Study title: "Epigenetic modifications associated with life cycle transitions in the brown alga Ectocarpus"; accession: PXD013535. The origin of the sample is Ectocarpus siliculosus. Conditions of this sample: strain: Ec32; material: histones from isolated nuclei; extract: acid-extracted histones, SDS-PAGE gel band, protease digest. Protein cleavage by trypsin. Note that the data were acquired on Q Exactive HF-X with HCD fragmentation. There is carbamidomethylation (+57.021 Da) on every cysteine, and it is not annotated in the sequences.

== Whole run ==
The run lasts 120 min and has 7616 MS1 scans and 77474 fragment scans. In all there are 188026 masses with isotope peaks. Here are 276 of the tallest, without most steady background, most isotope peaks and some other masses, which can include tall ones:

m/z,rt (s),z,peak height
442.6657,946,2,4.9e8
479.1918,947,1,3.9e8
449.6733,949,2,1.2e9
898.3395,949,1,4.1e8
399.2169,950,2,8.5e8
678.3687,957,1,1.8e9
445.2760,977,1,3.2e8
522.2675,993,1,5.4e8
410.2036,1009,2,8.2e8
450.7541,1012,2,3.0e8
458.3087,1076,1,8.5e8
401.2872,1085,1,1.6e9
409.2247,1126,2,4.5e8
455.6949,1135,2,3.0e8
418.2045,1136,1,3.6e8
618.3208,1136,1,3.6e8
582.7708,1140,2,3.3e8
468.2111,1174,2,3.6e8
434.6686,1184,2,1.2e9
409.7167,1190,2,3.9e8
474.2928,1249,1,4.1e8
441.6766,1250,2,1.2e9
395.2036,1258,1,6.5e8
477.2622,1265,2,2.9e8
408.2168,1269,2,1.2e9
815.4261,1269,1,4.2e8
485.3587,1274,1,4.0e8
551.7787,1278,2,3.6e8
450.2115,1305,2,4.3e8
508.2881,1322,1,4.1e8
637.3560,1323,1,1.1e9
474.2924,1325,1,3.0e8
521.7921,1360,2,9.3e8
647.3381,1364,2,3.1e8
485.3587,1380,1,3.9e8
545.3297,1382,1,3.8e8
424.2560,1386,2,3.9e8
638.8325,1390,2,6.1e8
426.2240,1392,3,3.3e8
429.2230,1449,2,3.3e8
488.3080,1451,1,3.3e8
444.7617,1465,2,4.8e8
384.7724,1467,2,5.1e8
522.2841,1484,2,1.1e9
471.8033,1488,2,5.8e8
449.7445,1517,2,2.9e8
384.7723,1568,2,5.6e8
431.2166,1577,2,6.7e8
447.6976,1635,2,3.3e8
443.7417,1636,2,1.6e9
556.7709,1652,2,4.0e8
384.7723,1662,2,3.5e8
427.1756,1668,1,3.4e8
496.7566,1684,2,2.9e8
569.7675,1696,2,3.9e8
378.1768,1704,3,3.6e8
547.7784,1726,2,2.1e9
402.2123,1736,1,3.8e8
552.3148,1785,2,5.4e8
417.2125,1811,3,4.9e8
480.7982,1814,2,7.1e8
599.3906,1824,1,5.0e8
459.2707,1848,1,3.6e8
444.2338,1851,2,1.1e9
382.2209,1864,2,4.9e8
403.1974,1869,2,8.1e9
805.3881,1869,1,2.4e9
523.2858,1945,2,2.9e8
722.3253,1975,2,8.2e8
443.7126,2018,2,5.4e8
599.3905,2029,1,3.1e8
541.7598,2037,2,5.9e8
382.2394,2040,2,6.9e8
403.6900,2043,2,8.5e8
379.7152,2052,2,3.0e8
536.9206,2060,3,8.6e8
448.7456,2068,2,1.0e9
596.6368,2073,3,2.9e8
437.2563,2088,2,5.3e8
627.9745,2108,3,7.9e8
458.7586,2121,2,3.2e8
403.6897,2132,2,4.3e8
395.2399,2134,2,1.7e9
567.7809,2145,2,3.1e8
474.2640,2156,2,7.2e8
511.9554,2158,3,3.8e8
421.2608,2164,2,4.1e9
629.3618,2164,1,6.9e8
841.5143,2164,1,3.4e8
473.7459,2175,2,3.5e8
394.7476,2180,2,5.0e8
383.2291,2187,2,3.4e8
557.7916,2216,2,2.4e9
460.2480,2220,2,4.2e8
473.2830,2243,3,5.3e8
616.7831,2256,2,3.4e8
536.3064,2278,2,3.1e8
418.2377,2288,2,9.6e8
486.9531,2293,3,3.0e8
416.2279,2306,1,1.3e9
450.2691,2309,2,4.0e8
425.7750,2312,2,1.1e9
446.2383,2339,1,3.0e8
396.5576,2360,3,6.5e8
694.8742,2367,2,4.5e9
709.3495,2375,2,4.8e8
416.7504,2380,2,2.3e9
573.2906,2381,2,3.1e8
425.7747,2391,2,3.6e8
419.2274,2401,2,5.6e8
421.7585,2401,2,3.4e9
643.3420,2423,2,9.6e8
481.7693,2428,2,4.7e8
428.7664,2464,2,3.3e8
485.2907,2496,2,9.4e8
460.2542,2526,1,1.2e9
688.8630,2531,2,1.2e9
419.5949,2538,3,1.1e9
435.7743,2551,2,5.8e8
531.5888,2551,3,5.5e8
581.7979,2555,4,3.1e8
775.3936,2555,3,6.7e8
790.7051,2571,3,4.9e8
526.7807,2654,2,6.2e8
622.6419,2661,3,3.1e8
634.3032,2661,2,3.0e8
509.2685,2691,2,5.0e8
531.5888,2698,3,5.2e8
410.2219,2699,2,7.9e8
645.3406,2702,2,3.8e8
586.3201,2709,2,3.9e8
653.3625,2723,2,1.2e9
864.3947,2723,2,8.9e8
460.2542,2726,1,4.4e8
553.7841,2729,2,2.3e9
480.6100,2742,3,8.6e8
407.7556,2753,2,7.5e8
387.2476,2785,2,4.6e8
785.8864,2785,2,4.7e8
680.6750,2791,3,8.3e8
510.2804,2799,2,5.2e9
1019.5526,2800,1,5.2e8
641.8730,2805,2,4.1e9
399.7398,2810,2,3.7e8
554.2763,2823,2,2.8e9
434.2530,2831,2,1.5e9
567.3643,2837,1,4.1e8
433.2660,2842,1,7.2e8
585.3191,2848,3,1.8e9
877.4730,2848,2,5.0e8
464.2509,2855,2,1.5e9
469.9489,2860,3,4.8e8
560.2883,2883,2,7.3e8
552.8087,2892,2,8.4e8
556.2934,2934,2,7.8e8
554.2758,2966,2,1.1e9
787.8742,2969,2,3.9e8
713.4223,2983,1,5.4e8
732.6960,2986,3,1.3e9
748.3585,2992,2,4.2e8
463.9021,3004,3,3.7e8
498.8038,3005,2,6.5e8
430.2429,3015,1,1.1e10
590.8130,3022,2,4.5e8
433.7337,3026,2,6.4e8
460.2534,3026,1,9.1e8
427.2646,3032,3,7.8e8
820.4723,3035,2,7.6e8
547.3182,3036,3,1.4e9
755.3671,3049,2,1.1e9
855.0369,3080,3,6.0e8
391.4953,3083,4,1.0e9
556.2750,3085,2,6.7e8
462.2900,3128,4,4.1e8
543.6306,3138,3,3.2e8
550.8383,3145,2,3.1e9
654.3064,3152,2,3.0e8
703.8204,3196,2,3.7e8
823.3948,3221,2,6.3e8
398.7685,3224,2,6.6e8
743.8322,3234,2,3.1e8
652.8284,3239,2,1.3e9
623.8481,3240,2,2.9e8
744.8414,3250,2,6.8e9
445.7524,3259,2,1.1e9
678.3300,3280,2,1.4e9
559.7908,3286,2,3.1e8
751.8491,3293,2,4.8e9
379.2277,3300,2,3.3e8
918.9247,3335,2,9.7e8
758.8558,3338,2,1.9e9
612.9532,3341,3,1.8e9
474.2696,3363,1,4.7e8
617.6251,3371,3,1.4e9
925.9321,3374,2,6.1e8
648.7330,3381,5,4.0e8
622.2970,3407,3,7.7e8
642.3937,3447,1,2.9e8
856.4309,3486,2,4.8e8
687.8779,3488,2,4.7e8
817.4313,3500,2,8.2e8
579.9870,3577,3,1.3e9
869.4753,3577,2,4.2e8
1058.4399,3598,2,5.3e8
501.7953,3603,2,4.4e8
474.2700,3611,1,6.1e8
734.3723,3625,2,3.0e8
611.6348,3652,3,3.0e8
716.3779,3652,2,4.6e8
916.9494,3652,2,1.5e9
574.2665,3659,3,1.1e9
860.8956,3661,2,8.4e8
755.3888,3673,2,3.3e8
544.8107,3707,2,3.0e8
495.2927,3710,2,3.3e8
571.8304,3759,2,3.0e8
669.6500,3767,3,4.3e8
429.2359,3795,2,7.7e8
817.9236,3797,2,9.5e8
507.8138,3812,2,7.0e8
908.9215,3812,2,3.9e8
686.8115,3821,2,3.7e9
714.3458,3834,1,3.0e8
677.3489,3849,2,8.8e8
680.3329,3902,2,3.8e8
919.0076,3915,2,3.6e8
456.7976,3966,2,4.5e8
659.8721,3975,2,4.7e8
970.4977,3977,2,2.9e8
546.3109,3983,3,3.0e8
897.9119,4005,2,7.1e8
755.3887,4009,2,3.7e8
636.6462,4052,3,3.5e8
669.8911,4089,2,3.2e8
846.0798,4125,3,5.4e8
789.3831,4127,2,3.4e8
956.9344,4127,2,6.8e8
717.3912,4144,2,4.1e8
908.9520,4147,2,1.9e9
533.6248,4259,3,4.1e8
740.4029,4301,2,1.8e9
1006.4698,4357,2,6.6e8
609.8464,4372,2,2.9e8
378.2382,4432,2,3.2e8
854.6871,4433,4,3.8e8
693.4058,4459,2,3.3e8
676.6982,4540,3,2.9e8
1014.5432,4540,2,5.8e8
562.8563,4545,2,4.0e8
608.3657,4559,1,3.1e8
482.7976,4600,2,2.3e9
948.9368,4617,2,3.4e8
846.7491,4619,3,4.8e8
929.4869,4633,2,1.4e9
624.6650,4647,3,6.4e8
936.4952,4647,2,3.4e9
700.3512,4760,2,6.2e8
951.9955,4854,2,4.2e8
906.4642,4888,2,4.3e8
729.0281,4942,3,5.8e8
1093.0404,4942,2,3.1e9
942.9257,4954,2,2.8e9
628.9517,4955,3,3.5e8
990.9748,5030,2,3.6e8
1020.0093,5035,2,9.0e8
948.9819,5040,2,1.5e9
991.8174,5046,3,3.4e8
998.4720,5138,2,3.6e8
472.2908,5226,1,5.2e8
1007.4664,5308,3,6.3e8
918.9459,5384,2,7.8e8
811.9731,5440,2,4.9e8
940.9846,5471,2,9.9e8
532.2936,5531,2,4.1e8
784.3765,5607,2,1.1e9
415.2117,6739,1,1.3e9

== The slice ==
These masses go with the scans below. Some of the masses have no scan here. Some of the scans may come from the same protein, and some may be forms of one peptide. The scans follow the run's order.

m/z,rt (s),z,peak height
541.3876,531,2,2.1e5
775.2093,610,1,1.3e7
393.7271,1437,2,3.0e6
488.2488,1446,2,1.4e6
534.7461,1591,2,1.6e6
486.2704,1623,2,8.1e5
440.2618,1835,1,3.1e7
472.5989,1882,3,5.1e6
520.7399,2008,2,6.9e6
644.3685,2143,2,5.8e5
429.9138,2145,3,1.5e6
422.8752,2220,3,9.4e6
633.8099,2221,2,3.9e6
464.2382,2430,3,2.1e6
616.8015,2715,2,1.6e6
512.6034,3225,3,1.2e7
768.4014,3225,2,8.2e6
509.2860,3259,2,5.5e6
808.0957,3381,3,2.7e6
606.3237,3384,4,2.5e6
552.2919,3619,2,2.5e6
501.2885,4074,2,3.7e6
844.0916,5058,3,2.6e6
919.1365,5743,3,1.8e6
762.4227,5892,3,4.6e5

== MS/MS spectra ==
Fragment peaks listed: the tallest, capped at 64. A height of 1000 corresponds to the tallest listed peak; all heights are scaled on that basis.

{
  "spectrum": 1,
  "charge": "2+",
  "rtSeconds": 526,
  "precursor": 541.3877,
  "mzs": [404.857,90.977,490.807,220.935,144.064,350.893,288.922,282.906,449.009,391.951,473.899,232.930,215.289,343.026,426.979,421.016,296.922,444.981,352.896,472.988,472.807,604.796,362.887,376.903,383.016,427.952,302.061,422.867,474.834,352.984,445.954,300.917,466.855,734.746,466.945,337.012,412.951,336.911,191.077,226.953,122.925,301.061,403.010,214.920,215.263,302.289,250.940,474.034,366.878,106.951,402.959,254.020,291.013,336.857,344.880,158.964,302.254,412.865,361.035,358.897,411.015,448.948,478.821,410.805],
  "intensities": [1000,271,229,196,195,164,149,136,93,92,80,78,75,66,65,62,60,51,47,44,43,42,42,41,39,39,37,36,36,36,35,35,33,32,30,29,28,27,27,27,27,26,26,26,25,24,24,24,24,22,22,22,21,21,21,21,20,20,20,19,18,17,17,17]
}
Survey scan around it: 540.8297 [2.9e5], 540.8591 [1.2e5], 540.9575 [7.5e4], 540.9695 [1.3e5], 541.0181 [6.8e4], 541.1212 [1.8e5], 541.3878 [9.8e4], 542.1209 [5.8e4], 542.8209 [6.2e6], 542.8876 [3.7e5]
Candidates, best first: no reliable match

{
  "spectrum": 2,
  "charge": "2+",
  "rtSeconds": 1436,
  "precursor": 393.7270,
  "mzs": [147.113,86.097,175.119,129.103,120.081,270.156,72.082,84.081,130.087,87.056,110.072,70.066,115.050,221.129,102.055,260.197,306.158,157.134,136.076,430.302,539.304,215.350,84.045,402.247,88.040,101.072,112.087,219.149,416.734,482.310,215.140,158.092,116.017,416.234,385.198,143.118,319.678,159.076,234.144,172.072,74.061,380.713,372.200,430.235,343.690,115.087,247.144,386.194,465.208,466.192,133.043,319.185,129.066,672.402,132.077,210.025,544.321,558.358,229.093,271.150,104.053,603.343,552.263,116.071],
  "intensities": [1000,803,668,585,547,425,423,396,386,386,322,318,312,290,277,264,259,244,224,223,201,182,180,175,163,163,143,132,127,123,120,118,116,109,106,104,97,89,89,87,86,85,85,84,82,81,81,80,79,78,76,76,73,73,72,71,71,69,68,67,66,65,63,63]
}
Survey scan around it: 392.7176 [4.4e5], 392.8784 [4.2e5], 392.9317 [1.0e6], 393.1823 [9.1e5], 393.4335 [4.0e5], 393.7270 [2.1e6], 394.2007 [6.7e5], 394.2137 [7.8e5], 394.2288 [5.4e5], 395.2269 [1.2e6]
Candidates, best first:
- GGNQGLIK | favoured, 75%
- none of these | outside chance, 25%
From: Malate/L-lact (ISS) (Esi_0402_0003, D7G0G7), if the peptide is right
Peak assignments:
ion	m/z
y_1+	147.113
L/I immonium	86.097
y_1-H2O+	129.103
K-NH3 immonium	84.081
y_1-NH3+	130.087
a_2+	87.056
b_2+	115.050
y_2+	260.197
y_4+	430.302
Q-NH3 immonium	84.045
Q immonium	101.072
y_6+	672.402
y_5+	558.358
b_3+	229.093

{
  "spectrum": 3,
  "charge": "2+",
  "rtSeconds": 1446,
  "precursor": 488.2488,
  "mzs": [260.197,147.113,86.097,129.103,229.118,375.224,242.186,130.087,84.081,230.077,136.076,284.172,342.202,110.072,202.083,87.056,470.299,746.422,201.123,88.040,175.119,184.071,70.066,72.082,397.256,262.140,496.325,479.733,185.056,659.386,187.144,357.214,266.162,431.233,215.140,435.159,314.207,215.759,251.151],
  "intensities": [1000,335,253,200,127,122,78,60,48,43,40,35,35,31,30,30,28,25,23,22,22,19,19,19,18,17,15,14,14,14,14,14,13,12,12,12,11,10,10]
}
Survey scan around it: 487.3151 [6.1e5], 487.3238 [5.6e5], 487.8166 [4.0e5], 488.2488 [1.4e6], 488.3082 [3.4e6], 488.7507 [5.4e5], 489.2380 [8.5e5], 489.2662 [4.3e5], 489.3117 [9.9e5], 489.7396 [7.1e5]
Candidates, best first:
- NDSYVLHK | secure, 99%
From: AAA+ ATPase domain-containing protein (Esi_0031_0072, D8LKV9)
Peak assignments:
ion	m/z
y_1+	147.113
L/I immonium	86.097
y_1-H2O+	129.103
y_1-NH3+	130.087
K-NH3 immonium	84.081
b_2+	230.077
Y immonium	136.076
y_2+	284.172
H immonium	110.072
a_2+	202.083
a_1+	87.056
y_6+	746.422
D immonium	88.040
V immonium	72.082
y_3+	397.256
y_4+	496.325
parent-NH3++	479.733
y_5+	659.386
y_2-H2O+	266.162

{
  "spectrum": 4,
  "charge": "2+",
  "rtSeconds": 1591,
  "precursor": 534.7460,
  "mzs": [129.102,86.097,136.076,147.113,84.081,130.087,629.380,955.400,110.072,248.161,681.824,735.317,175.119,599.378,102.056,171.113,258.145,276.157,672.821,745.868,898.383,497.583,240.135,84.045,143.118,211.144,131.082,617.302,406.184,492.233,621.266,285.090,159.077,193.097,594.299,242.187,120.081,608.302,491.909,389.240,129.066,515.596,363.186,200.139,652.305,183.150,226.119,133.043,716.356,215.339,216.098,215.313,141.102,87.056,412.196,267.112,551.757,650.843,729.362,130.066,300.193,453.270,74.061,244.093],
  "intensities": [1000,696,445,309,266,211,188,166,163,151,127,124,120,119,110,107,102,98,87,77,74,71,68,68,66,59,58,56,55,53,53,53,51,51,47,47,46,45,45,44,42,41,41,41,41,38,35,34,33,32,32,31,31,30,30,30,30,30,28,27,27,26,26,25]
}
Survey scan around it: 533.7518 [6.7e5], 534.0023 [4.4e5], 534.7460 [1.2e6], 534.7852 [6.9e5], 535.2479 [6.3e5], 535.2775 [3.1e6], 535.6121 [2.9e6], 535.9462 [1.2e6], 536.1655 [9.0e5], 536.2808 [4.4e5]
Candidates, best first:
- LGYNEEDTK | secure, 99%
From: Malate/L-lact (ISS) (Esi_0402_0003, D7G0G7)
Peak assignments:
ion	m/z
y_1-H2O+	129.102
L/I immonium	86.097
Y immonium	136.076
y_1+	147.113
K-NH3 immonium	84.081
y_1-NH3+	130.087
y_8+	955.400
y_2+	248.161
y_6+	735.317
E immonium	102.056
b_2+	171.113
y_7+	898.383
E-H2O immonium	84.045
a_2+	143.118
y_4+	492.233
y_5+	621.266
y_3+	363.186
N immonium	87.056
T immonium	74.061

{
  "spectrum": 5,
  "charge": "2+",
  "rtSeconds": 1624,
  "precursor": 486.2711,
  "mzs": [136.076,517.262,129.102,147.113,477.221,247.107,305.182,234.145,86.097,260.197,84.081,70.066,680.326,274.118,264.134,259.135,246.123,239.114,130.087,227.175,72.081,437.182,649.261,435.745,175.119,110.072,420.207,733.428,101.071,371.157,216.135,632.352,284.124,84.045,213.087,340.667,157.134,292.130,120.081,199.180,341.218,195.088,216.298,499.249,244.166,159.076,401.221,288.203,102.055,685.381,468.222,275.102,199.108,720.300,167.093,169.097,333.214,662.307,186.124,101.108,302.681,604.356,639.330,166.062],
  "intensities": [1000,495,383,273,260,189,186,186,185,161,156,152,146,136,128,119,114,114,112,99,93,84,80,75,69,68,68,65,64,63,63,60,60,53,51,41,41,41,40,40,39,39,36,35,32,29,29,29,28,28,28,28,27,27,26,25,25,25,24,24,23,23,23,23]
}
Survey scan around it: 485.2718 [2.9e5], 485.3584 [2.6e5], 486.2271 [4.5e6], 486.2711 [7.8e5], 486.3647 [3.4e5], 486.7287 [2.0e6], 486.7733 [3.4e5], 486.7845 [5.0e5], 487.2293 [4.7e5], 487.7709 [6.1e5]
Candidates, best first:
- THGMLVVSK | secure, 99%
From: Malate/L-lact (ISS) (Esi_0402_0003, D7G0G7)
Peak assignments:
ion	m/z
y_1-H2O+	129.102
y_1+	147.113
y_2+	234.145
L/I immonium	86.097
K-NH3 immonium	84.081
b_2+	239.114
y_1-NH3+	130.087
V immonium	72.081
y_8++	435.745
H immonium	110.072
y_7+	733.428
y_2-H2O+	216.135
y_3+	333.214
K immonium	101.108
b_6+	639.330
Apparently also in the isolation window: QYYPDASK, charge 2, m/z 486.23; its peaks: b_2+ 292.130, y_3+ 305.182, y_4+ 420.207, y_5+ 517.262, y_6+ 680.326

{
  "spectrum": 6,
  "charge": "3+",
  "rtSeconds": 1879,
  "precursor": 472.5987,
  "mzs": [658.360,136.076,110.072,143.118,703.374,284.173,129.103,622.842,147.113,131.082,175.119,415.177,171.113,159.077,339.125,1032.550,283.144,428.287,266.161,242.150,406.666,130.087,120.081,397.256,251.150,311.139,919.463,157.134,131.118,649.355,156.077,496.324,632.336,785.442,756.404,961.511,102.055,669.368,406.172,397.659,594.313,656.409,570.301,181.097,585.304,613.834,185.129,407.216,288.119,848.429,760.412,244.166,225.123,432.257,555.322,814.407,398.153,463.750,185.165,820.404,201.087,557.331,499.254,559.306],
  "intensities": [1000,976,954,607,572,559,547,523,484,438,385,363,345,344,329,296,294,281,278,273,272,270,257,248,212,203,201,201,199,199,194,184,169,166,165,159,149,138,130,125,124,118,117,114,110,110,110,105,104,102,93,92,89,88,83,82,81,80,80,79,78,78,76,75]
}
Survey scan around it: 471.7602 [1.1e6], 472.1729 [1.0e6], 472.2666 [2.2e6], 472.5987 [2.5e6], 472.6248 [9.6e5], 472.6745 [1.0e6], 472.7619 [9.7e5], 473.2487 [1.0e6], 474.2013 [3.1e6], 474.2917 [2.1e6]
Candidates, best first:
- VALRNDSYVLHK via the M+1 peak | secure, 99%
From: AAA+ ATPase domain-containing protein (Esi_0031_0072, D8LKV9)
Peak assignments:
ion	m/z
y_11++	658.360
Y immonium	136.076
H immonium	110.072
a_2+	143.118
y_2+	284.173
y_1-H2O+	129.103
y_10++	622.842
y_1+	147.113
b_2+	171.113
y_2-H2O+	266.161
y_1-NH3+	130.087
y_3+	397.256
internal LH	251.150
b_8+	919.463
internal AL-CO	157.134
y_11-H2O++	649.355
y_4+	496.324
b_7+	756.404
b_6+	669.368
y_10-H2O++	613.834
internal AL	185.129

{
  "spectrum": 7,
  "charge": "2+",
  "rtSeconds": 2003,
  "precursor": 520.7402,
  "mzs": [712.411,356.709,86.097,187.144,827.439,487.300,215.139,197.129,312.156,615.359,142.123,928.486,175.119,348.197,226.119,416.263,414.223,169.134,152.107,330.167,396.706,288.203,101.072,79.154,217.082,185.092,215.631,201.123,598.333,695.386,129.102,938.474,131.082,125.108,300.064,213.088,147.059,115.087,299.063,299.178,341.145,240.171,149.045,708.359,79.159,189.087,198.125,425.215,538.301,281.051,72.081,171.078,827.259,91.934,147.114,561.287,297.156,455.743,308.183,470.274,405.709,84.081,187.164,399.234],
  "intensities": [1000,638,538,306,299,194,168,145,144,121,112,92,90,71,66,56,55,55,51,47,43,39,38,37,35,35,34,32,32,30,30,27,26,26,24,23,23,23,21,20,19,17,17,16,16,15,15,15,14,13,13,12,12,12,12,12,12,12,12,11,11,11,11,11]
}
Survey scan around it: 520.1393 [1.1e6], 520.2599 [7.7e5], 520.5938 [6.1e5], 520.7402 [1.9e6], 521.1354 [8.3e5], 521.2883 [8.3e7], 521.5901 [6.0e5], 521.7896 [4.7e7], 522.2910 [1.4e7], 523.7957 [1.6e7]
Candidates, best first: no confident match
A peptide near this m/z would explain some peaks: LTDPQAQIR, charge 2, m/z 521.29; its peaks: y_1+ 175.119, b_2+ 215.139, y_2+ 288.203, b_3+ 330.167, y_3+ 416.263, y_4+ 487.300, y_5+ 615.359, y_6+ 712.411, y_7+ 827.439, y_8+ 928.486

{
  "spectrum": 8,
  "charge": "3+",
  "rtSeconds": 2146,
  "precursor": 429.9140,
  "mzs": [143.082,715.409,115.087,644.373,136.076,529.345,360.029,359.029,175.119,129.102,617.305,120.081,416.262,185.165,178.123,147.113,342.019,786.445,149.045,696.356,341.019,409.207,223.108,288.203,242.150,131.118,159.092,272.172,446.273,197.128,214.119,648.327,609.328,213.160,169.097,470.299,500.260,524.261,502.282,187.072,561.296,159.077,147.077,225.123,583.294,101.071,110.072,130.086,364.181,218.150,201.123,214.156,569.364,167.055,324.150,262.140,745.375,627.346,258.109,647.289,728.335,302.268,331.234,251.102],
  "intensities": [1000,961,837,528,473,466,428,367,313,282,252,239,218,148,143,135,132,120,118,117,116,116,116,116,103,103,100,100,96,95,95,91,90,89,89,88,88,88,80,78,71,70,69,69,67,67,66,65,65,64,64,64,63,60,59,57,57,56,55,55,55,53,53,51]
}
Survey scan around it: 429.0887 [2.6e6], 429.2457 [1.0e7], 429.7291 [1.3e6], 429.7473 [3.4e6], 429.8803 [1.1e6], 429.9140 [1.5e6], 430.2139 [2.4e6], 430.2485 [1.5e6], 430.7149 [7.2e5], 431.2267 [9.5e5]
Candidates, best first:
- KELVVASDGTLR | probable, 90%
From: Uncharacterized protein (Esi_0059_0099, D8LQ89)
Peak assignments:
ion	m/z
y_1+	175.119
y_2+	288.203
y_4+	446.273
y_6+	648.327
b_4+	470.299
y_5+	561.296
b_5+	569.364
Apparently also in the isolation window: AAADLQLR, charge 2, m/z 429.25; its peaks: b_2+ 143.082, b_3+ 214.119, y_3+ 416.262, y_4+ 529.345, y_5+ 644.373, y_6+ 715.409, y_7+ 786.445

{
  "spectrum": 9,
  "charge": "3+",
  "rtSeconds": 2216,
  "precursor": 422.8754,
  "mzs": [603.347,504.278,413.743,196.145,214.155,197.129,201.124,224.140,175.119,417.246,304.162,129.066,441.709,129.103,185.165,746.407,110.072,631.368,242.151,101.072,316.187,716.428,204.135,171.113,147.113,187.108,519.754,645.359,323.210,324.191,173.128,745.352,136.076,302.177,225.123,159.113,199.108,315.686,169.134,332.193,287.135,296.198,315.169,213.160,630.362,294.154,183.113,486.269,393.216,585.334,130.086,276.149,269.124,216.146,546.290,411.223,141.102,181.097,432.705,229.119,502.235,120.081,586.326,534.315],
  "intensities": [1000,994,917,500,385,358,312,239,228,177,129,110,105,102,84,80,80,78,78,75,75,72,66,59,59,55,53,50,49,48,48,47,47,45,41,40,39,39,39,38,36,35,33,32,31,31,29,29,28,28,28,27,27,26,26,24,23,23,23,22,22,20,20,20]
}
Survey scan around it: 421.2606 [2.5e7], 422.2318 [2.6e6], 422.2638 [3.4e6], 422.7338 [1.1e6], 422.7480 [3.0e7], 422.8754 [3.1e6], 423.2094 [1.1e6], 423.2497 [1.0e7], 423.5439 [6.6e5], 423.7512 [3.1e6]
Candidates, best first:
- DLGVHSYYQGK | probable, 90%
From: AAA+ ATPase domain-containing protein (Esi_0031_0072, D8LKV9)
Peak assignments:
ion	m/z
a_2+	201.124
y_7++	441.709
y_1-H2O+	129.103
H immonium	110.072
Q immonium	101.072
y_2+	204.135
y_1+	147.113
y_2-NH3+	187.108
y_9++	519.754
y_6+	745.352
Y immonium	136.076
y_3+	332.193
y_3-NH3+	315.169
y_1-NH3+	130.086
y_7-H2O++	432.705
b_2+	229.119

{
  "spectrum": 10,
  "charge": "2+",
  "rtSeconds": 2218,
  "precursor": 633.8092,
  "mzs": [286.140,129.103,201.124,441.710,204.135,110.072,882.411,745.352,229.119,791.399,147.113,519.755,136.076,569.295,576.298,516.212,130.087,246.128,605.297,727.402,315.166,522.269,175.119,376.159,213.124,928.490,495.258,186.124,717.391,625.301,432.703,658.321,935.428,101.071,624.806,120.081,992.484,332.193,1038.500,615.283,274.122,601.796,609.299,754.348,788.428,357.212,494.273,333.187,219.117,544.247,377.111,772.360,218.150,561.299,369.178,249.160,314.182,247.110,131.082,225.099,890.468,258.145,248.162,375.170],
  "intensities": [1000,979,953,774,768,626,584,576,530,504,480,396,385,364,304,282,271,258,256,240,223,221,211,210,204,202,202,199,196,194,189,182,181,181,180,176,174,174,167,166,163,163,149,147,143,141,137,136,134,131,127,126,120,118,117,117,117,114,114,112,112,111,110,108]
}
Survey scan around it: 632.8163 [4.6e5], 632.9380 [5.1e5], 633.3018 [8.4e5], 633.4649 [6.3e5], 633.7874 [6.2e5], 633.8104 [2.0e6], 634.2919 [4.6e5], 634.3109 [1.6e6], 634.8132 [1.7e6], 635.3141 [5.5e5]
The same neutral mass as scan 9, in a different charge state and at about the same time. Recurring here: that scan's b_2+, y_1+, y_2+, y_3+, y_6+, y_7++ and y_9++.
Candidates, best first:
- DLGVHSYYQGK | secure, 99%
From: AAA+ ATPase domain-containing protein (Esi_0031_0072, D8LKV9)
Peak assignments:
ion	m/z
b_3+	286.140
y_1-H2O+	129.103
a_2+	201.124
y_7++	441.710
y_2+	204.135
H immonium	110.072
y_7+	882.411
y_6+	745.352
b_2+	229.119
y_1+	147.113
y_9++	519.755
Y immonium	136.076
y_10++	576.298
y_1-NH3+	130.087
y_3-NH3+	315.166
b_5+	522.269
y_4+	495.258
y_2-H2O+	186.124
parent-NH3++	625.301
y_7-H2O++	432.703
y_5+	658.321
b_8+	935.428
Q immonium	101.071
parent-H2O++	624.806
y_3+	332.193
y_9+	1038.500
b_6+	609.299
b_7-H2O+	754.348
a_5+	494.273
b_7+	772.360
y_3-H2O+	314.182
internal HS	225.099
a_3+	258.145

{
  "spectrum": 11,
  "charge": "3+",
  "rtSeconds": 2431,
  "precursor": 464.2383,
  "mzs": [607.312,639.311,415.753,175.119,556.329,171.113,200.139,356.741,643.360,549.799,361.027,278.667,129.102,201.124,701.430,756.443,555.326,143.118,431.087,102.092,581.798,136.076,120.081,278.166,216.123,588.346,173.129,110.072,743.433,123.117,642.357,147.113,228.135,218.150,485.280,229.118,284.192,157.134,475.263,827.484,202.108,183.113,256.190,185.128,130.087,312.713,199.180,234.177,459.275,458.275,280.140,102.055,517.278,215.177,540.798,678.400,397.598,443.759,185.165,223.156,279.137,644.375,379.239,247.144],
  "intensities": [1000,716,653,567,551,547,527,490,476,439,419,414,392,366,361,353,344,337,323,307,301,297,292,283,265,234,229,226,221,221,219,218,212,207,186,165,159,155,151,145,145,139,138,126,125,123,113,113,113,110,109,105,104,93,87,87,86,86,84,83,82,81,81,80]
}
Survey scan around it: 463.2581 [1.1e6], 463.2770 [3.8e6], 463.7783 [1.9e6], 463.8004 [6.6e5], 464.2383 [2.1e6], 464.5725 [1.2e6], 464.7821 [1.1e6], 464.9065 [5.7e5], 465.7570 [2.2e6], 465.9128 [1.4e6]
Candidates, best first:
- IDEM(+15.99)ELVVRDR | probable, 90%
From: AAA+ ATPase domain-containing protein (Esi_0031_0072, D8LKV9)
Peak assignments:
ion	m/z
y_10-CH4SO++	607.312
y_10++	639.311
y_1+	175.119
y_9-CH4SO++	549.799
a_2+	201.124
y_9++	581.798
y_8-CH4SO++	485.280
b_2+	229.118
E immonium	102.055
y_8++	517.278
y_7++	443.759
y_5+	644.375
y_6++	379.239

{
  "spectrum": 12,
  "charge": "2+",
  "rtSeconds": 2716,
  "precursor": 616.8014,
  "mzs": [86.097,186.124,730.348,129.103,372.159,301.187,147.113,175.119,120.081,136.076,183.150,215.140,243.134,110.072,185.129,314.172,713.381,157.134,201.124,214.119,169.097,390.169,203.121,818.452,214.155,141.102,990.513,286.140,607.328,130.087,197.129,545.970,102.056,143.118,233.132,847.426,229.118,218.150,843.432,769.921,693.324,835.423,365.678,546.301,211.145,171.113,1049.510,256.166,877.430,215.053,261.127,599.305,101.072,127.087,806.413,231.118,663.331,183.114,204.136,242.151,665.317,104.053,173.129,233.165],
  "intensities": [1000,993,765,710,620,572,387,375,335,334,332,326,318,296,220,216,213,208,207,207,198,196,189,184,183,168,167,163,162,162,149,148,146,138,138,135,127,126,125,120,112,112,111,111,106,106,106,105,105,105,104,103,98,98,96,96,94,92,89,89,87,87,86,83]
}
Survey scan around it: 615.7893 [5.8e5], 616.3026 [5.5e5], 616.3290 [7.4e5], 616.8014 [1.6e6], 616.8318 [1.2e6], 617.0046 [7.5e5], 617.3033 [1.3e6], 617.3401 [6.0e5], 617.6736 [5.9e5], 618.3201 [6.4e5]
Candidates, best first:
- EIM(+15.99)LPGEGGSAR | uncertain, 50%
- none of these | uncertain, 50%
From: Malate/L-lact (ISS) (Esi_0402_0003, D7G0G7), if the peptide is right
Peak assignments:
ion	m/z
L/I immonium	86.097
y_8+	730.348
b_3-H2O+	372.159
y_1+	175.119
a_2+	215.140
b_2+	243.134
b_3+	390.169
a_1+	102.056
y_9+	843.432
y_8++	365.678
M immonium	104.053

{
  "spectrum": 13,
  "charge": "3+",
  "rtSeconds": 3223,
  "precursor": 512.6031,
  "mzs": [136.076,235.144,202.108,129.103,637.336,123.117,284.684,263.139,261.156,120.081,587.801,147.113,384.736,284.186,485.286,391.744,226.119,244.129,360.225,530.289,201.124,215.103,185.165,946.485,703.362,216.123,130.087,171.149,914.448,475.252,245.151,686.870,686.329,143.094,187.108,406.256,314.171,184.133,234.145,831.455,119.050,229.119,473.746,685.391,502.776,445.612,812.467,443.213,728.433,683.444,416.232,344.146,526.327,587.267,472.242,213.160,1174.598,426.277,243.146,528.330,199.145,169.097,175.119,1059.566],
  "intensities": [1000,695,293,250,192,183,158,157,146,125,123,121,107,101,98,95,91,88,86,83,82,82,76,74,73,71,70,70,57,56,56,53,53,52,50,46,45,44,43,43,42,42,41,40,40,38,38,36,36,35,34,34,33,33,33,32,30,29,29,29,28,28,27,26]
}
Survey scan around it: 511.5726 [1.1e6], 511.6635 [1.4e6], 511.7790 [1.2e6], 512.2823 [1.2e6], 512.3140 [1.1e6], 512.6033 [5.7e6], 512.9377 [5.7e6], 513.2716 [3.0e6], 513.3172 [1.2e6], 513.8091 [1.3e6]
Candidates, best first:
- YVVDIDKDIDVNK | secure, 99%
From: AAA+ ATPase domain-containing protein (Esi_0031_0072, D8LKV9)
Peak assignments:
ion	m/z
Y immonium	136.076
a_2+	235.144
y_1-H2O+	129.103
y_11++	637.336
b_2+	263.139
y_2+	261.156
y_10++	587.801
y_1+	147.113
y_2-NH3+	244.129
y_3+	360.225
y_9++	530.289
internal DI-CO	201.124
internal VD	215.103
y_8+	946.485
y_6+	703.362
y_1-NH3+	130.087
internal VV-CO	171.149
y_4+	475.252
y_12++	686.870
internal VD-CO	187.108
internal VVD	314.171
y_7+	831.455
internal DI	229.119
y_8++	473.746
internal VDID	443.213
y_7++	416.232
internal DID	344.146
internal DIDK	472.242
y_10+	1174.598
y_2-H2O+	243.146
internal VV	199.145
y_9+	1059.566

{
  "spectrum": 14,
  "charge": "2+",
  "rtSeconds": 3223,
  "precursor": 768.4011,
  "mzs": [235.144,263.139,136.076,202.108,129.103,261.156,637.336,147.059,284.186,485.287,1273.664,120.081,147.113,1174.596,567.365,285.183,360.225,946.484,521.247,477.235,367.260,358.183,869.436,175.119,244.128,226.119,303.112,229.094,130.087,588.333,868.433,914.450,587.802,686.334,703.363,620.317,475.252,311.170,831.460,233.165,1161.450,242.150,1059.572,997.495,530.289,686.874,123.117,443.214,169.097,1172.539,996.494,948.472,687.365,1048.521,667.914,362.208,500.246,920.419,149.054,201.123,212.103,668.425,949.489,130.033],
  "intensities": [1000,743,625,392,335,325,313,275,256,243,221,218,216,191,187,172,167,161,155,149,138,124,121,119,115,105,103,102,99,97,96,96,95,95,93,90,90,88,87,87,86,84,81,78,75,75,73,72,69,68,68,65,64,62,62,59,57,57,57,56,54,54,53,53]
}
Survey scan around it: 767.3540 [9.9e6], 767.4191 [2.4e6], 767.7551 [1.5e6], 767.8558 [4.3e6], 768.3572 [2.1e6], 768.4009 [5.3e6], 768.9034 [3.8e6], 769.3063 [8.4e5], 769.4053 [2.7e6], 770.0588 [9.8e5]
Same neutral mass as scan 13, at another charge and at about the same time. Shared peaks include that scan's y_7+, y_8+, y_9+, y_9++, y_10+, y_10++, y_11++ and y_12++.
Candidates, best first:
- YVVDIDKDIDVNK | secure, 99%
From: AAA+ ATPase domain-containing protein (Esi_0031_0072, D8LKV9)
Peak assignments:
ion	m/z
a_2+	235.144
b_2+	263.139
Y immonium	136.076
y_1-H2O+	129.103
y_2+	261.156
y_11++	637.336
y_11+	1273.664
y_1+	147.113
y_10+	1174.596
y_3+	360.225
y_8+	946.484
b_4+	477.235
y_2-NH3+	244.128
y_1-NH3+	130.087
y_5+	588.333
y_10++	587.802
y_6-NH3+	686.334
y_6+	703.363
y_4+	475.252
y_7+	831.460
y_9+	1059.572
y_9++	530.289
y_12++	686.874
internal VDID	443.214
b_8+	948.472
b_3+	362.208

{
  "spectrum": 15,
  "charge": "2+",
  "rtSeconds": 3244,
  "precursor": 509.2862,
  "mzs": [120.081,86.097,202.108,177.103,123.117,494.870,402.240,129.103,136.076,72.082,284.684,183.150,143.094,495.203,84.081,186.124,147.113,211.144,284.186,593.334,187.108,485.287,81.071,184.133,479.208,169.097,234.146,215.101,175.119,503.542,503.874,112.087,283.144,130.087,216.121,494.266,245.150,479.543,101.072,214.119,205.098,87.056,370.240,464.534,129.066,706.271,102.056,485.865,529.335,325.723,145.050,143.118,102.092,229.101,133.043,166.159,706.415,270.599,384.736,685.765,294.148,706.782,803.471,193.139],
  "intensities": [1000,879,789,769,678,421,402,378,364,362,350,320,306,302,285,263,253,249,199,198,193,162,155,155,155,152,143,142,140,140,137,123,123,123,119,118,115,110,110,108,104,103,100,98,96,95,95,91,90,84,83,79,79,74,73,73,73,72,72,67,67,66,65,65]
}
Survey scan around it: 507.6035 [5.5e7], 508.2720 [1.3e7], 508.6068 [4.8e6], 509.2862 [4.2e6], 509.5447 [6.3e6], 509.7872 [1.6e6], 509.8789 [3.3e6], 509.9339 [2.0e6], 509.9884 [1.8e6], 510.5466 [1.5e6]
Candidates, best first:
- VDPLVSLM(+15.99)K | secure, 99%
From: AAA+ ATPase domain-containing protein (Esi_0031_0072, D8LKV9)
Peak assignments:
ion	m/z
L/I immonium	86.097
y_7++	402.240
y_1-H2O+	129.103
V immonium	72.082
K-NH3 immonium	84.081
y_1+	147.113
y_5+	593.334
a_2+	187.108
b_2+	215.101
y_1-NH3+	130.087
y_4+	494.266
y_7-CH4SO++	370.240
y_5-CH4SO+	529.335
y_6+	706.415
y_2+	294.148
y_7+	803.471

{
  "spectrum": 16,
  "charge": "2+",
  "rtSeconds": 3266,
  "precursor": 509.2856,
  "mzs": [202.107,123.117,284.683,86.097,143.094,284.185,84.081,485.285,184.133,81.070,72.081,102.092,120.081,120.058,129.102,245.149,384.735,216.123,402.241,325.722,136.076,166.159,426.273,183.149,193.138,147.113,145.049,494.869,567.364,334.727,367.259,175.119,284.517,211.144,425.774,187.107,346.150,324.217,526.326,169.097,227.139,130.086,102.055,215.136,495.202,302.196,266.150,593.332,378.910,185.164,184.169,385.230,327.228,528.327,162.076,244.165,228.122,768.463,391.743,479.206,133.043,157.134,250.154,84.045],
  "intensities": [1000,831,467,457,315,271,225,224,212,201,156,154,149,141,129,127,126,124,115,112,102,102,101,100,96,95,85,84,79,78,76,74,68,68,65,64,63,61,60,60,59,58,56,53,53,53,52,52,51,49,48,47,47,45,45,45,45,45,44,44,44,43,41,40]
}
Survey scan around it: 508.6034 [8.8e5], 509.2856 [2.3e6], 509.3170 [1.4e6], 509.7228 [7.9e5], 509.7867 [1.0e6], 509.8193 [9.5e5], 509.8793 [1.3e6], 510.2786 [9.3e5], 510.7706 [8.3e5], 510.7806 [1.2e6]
Same precursor as scan 15 and at about the same time. Recurring here: that scan's y_1+, y_5+ and y_7++.
Candidates, best first:
- VDPLVSLM(+15.99)K | probable, 90%
From: AAA+ ATPase domain-containing protein (Esi_0031_0072, D8LKV9)
Peak assignments:
ion	m/z
L/I immonium	86.097
K-NH3 immonium	84.081
V immonium	72.081
y_1-H2O+	129.102
y_7++	402.241
y_1+	147.113
a_2+	187.107
y_1-NH3+	130.086
y_5+	593.332

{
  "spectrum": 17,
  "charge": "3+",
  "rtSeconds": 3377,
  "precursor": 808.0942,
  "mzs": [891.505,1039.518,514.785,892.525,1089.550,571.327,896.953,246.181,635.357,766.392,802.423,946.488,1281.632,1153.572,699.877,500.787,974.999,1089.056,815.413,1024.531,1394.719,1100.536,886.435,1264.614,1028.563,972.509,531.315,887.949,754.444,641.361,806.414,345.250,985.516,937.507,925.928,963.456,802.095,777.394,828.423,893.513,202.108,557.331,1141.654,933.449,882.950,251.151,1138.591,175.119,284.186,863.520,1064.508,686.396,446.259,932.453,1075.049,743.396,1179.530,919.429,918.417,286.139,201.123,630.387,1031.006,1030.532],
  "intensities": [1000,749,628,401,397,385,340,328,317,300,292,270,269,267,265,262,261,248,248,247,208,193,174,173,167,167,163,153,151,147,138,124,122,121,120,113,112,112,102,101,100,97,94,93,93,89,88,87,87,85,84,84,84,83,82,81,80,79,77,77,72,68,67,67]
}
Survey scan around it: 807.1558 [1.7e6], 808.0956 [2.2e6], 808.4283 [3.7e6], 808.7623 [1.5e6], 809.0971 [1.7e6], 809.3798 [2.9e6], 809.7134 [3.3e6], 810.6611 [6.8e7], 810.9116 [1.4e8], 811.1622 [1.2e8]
Candidates, best first:
- LLREELHHLQESGSYVGEVVK | secure, 99%
From: AAA+ ATPase domain-containing protein (Esi_0031_0072, D8LKV9)
Peak assignments:
ion	m/z
b_7+	891.505
b_18++	1039.518
b_8++	514.785
y_19-H2O++	1089.550
b_9++	571.327
b_15++	896.953
y_2+	246.181
b_10++	635.357
y_14++	766.392
parent-NH3+++	802.423
b_16++	946.488
y_12+	1281.632
y_11+	1153.572
b_11++	699.877
b_17++	974.999
b_19++	1089.056
b_14++	815.413
y_10+	1024.531
y_13+	1394.719
y_12-NH3+	1264.614
b_8+	1028.563
y_5+	531.315
b_15-H2O++	887.949
b_6+	754.444
b_5+	641.361
b_14-H2O++	806.414
y_3+	345.250
y_9+	937.507
parent-H2O+++	802.095
b_9+	1141.654
y_16-NH3++	882.950
internal LH	251.151
b_20++	1138.591
b_7++	446.259
b_12++	743.396
internal VGE	286.139
y_6+	630.387
b_18-NH3++	1031.006

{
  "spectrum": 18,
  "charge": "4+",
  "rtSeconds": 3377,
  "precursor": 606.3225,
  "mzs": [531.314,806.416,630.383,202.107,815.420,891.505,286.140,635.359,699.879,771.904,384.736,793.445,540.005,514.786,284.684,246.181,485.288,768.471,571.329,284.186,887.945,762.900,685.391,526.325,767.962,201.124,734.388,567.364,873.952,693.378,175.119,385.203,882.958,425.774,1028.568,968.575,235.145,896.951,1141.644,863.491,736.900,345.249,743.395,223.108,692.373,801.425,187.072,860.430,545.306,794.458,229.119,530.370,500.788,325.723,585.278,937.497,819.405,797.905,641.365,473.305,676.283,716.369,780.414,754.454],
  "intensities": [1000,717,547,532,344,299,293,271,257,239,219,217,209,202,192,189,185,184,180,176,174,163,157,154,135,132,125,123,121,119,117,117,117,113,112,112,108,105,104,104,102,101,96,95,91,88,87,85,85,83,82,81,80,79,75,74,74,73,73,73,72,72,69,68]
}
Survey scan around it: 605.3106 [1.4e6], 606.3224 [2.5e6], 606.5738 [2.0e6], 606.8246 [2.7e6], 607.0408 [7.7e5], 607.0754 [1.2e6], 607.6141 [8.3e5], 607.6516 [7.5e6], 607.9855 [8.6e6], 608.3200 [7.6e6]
Same neutral mass as scan 17, at another charge and at about the same time. Recurring here: that scan's b_12++, b_14++, b_15++, y_2+, y_3+, y_5+, y_6+ and y_9+.
Candidates, best first:
- LLREELHHLQESGSYVGEVVK | secure, 99%
From: AAA+ ATPase domain-containing protein (Esi_0031_0072, D8LKV9)
Peak assignments:
ion	m/z
y_5+	531.314
b_14-H2O++	806.416
y_6+	630.383
b_14++	815.420
b_7+	891.505
internal VGE	286.140
b_10++	635.359
b_11++	699.879
b_13++	771.904
y_7+	793.445
b_8++	514.786
y_2+	246.181
b_9++	571.329
b_15-H2O++	887.945
b_13-H2O++	762.900
internal EV-CO	201.124
b_12-H2O++	734.388
y_16-NH3++	882.958
b_8+	1028.568
b_15++	896.951
b_9+	1141.644
y_3+	345.249
b_12++	743.395
internal GE	187.072
internal EV	229.119
y_9+	937.497
b_5+	641.365
b_6+	754.454

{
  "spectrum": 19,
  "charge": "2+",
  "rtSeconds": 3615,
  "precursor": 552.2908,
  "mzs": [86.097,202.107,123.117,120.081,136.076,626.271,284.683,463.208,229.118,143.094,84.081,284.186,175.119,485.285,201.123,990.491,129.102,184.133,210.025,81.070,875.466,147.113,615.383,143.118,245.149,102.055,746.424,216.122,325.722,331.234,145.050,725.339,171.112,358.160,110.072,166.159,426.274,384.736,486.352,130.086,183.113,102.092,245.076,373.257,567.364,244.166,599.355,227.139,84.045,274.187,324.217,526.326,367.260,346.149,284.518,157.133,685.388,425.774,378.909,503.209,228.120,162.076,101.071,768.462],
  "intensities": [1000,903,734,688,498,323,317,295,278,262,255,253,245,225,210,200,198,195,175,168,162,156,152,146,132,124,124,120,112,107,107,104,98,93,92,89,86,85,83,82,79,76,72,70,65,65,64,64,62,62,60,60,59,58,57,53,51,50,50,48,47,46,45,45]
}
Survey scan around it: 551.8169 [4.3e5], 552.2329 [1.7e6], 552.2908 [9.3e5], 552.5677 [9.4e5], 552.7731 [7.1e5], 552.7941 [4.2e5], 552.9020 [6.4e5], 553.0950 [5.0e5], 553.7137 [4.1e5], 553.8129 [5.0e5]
Candidates, best first:
- IDEMELVVR | secure, 99%
From: AAA+ ATPase domain-containing protein (Esi_0031_0072, D8LKV9)
Peak assignments:
ion	m/z
L/I immonium	86.097
b_2+	229.118
y_1+	175.119
a_2+	201.123
y_8+	990.491
y_7+	875.466
y_5+	615.383
E immonium	102.055
y_6+	746.424
b_3+	358.160
y_3+	373.257
E-H2O immonium	84.045
y_2+	274.187

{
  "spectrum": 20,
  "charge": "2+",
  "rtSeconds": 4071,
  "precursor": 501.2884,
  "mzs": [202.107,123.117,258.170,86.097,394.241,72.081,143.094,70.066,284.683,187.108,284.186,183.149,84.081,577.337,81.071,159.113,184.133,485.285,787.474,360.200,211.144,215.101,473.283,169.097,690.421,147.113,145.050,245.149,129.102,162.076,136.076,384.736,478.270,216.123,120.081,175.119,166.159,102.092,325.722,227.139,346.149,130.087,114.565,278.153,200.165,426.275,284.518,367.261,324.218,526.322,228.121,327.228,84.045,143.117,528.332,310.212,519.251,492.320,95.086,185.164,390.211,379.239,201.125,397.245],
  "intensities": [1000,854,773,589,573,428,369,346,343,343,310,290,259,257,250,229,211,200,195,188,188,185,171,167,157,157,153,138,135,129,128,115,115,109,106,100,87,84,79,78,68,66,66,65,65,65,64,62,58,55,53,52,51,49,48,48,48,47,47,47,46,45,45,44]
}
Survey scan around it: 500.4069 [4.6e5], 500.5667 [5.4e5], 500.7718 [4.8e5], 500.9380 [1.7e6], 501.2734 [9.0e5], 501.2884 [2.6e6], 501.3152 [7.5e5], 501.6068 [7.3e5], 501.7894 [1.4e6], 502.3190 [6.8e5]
Relative to scan 16, this peptide measures about 15.99 Da lighter. Recurring here: scan 16's y_1+. Moved by the same mass, divided by the ion's charge: that scan's y_5+ to 577.337, y_7++ to 394.241.
Candidates, best first:
- VDPLVSLMK | secure, 99%
From: AAA+ ATPase domain-containing protein (Esi_0031_0072, D8LKV9)
Peak assignments:
ion	m/z
L/I immonium	86.097
y_7++	394.241
V immonium	72.081
P immonium	70.066
a_2+	187.108
K-NH3 immonium	84.081
y_5+	577.337
y_7+	787.474
b_2+	215.101
y_6+	690.421
y_1+	147.113
y_1-H2O+	129.102
y_4+	478.270
y_1-NH3+	130.087
y_2+	278.153
internal PLV	310.212
internal PLVS	397.245

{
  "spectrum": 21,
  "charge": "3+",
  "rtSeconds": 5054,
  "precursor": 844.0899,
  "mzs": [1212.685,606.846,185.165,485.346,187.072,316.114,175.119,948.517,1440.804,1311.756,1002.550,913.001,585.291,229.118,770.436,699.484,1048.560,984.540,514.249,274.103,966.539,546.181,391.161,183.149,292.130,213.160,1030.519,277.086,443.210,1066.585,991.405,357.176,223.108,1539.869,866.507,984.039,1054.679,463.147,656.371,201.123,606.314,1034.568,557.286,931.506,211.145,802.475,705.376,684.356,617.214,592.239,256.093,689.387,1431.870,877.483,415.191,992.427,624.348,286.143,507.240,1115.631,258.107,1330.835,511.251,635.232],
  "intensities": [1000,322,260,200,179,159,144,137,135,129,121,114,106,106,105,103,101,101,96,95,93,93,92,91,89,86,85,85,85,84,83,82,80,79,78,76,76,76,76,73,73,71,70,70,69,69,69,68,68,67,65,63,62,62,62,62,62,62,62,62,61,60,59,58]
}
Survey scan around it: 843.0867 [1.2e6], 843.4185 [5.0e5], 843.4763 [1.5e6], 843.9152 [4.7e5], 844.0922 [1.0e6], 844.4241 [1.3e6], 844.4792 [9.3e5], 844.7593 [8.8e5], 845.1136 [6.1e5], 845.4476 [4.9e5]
Candidates, best first:
- ADEM(+15.99)TAAADVVEVPLAELKDVAEK | secure, 99%
From: Malate/L-lact (ISS) (Esi_0402_0003, D7G0G7)
Peak assignments:
ion	m/z
y_11+	1212.685
y_11++	606.846
b_2+	187.072
b_3+	316.114
y_18++	948.517
y_13+	1440.804
y_12+	1311.756
y_9+	1002.550
y_17++	913.001
internal VE	229.118
y_14++	770.436
y_9-H2O+	984.540
b_5-H2O+	546.181
internal PL-CO	183.149
internal EM(+15.99)	277.086
b_10+	991.405
internal AADV	357.176
y_14+	1539.869
y_19++	984.039
b_4+	463.147
y_12++	656.371
internal VE-CO	201.123
y_20++	1034.568
y_8+	931.506
internal PL	211.145
y_7+	802.475
b_6-H2O+	617.214
y_6+	689.387
y_16++	877.483
y_10+	1115.631
internal AAD	258.107
b_6+	635.232

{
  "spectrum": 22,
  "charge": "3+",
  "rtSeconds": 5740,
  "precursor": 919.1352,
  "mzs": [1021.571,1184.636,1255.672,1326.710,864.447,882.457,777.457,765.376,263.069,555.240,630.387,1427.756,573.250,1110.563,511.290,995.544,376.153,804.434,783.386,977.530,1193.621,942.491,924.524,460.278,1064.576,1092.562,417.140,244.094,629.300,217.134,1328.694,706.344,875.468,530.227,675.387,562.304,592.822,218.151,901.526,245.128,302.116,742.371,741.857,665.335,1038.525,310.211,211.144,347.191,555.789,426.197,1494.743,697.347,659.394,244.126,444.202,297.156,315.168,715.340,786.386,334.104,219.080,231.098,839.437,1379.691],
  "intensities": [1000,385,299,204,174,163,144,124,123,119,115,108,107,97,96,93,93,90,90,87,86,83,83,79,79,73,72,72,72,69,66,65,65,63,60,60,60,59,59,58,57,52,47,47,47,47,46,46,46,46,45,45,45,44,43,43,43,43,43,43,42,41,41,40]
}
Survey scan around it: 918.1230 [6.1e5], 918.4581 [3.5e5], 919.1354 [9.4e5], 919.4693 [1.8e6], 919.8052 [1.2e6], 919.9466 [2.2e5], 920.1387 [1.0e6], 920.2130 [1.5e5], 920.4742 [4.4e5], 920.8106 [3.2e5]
Candidates, best first:
- EEGKEPIVLDM(+15.99)ATAAYPFFGLLEAK | secure, 99%
From: Malate/L-lact (ISS) (Esi_0402_0003, D7G0G7)
Peak assignments:
ion	m/z
y_9+	1021.571
y_10+	1184.636
y_11+	1255.672
y_12+	1326.710
b_8-H2O+	864.447
b_8+	882.457
y_7+	777.457
b_7-H2O+	765.376
internal DM(+15.99)	263.069
b_5-H2O+	555.240
y_6+	630.387
y_13+	1427.756
b_5+	573.250
b_10+	1110.563
y_9++	511.290
b_9+	995.544
internal LDM(+15.99)	376.153
b_7+	783.386
b_9-H2O+	977.530
y_8+	924.524
y_4+	460.278
b_10-H2O+	1092.562
b_11++	629.300
internal PF-CO	217.134
b_13-H2O++	706.344
internal PFFGLL	675.387
internal PFFGL	562.304
y_10++	592.822
y_2+	218.151
internal PF	245.128
b_14-H2O++	741.857
internal PIV	310.211
internal PI	211.144
y_3+	347.191
b_10++	555.789
b_4-H2O+	426.197
b_4+	444.202
internal EGK-H2O	297.156
internal EGK	315.168
b_13++	715.340
b_15++	786.386
internal DM(+15.99)A	334.104
internal M(+15.99)A	219.080
a_2+	231.098

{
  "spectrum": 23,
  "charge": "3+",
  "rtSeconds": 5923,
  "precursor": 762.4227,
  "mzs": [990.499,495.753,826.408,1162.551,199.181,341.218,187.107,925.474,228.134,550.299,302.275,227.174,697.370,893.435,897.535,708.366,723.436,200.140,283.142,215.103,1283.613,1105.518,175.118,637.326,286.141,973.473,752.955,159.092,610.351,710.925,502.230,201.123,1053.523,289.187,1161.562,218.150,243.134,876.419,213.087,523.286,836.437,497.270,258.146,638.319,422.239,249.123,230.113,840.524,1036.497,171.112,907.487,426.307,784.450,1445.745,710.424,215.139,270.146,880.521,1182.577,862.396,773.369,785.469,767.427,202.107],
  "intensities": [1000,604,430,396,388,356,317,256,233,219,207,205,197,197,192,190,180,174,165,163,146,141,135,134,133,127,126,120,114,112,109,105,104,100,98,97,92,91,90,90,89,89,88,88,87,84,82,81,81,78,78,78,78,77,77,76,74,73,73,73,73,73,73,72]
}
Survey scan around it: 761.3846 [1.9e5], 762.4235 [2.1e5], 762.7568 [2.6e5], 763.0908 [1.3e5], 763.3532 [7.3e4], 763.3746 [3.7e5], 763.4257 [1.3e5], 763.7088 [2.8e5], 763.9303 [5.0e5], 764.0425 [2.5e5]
Candidates, best first: unassigned
A peptide near this m/z would explain some peaks: DVFTGIGSEVTEQVEFGAFQK, charge 3, m/z 763.37; its peaks: b_2+ 215.103, y_3+ 422.239, y_5+ 550.299, y_6+ 697.370, y_7+ 826.408, y_8+ 925.474, y_10+ 1182.577

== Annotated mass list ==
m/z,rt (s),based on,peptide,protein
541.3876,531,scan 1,no label,-
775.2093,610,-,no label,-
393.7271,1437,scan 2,GGNQGLIK (uncertain),"Malate/L-lact (ISS) (D7G0G7), if the peptide is right"
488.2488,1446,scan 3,NDSYVLHK,AAA+ ATPase domain-containing protein (D8LKV9)
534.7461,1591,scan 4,LGYNEEDTK,Malate/L-lact (ISS) (D7G0G7)
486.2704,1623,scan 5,THGMLVVSK,Malate/L-lact (ISS) (D7G0G7)
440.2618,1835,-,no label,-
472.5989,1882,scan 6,VALRNDSYVLHK via the M+1 peak,AAA+ ATPase domain-containing protein (D8LKV9)
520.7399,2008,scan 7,no label,-
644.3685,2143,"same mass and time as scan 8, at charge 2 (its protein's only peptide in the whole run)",KELVVASDGTLR,Uncharacterized protein (D8LQ89) (rests on one peptide)
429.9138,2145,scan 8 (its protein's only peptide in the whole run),KELVVASDGTLR,Uncharacterized protein (D8LQ89) (rests on one peptide)
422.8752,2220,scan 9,DLGVHSYYQGK,AAA+ ATPase domain-containing protein (D8LKV9)
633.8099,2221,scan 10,DLGVHSYYQGK,AAA+ ATPase domain-containing protein (D8LKV9)
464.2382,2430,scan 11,IDEM(+15.99)ELVVRDR,AAA+ ATPase domain-containing protein (D8LKV9)
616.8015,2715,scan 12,EIM(+15.99)LPGEGGSAR (uncertain),"Malate/L-lact (ISS) (D7G0G7), if the peptide is right"
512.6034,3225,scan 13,YVVDIDKDIDVNK,AAA+ ATPase domain-containing protein (D8LKV9)
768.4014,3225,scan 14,YVVDIDKDIDVNK,AAA+ ATPase domain-containing protein (D8LKV9)
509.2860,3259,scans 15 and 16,VDPLVSLM(+15.99)K,AAA+ ATPase domain-containing protein (D8LKV9)
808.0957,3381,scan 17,LLREELHHLQESGSYVGEVVK,AAA+ ATPase domain-containing protein (D8LKV9)
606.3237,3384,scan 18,LLREELHHLQESGSYVGEVVK,AAA+ ATPase domain-containing protein (D8LKV9)
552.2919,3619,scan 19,IDEMELVVR,AAA+ ATPase domain-containing protein (D8LKV9)
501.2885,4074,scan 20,VDPLVSLMK,AAA+ ATPase domain-containing protein (D8LKV9)
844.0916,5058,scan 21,ADEM(+15.99)TAAADVVEVPLAELKDVAEK,Malate/L-lact (ISS) (D7G0G7)
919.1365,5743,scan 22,EEGKEPIVLDM(+15.99)ATAAYPFFGLLEAK,Malate/L-lact (ISS) (D7G0G7)
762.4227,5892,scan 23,no label,-

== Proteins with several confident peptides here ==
- Scans 3, 6, 9, 10, 11, 13, 14, 15, 16, 17, 18, 19 and 20: 8 peptides of AAA+ ATPase domain-containing protein (Esi_0031_0072, D8LKV9). These scans cover residues 9-30, 50-70, 87-99, 106-117 and 123-131 of its 398 residues.
- Scans 4, 5, 21 and 22: 4 peptides of Malate/L-lact (ISS) (Esi_0402_0003, D7G0G7). These scans cover residues 11-34, 39-47, 99-107 and 182-206 of its 350 residues. Scans 2 and 12 may belong here too.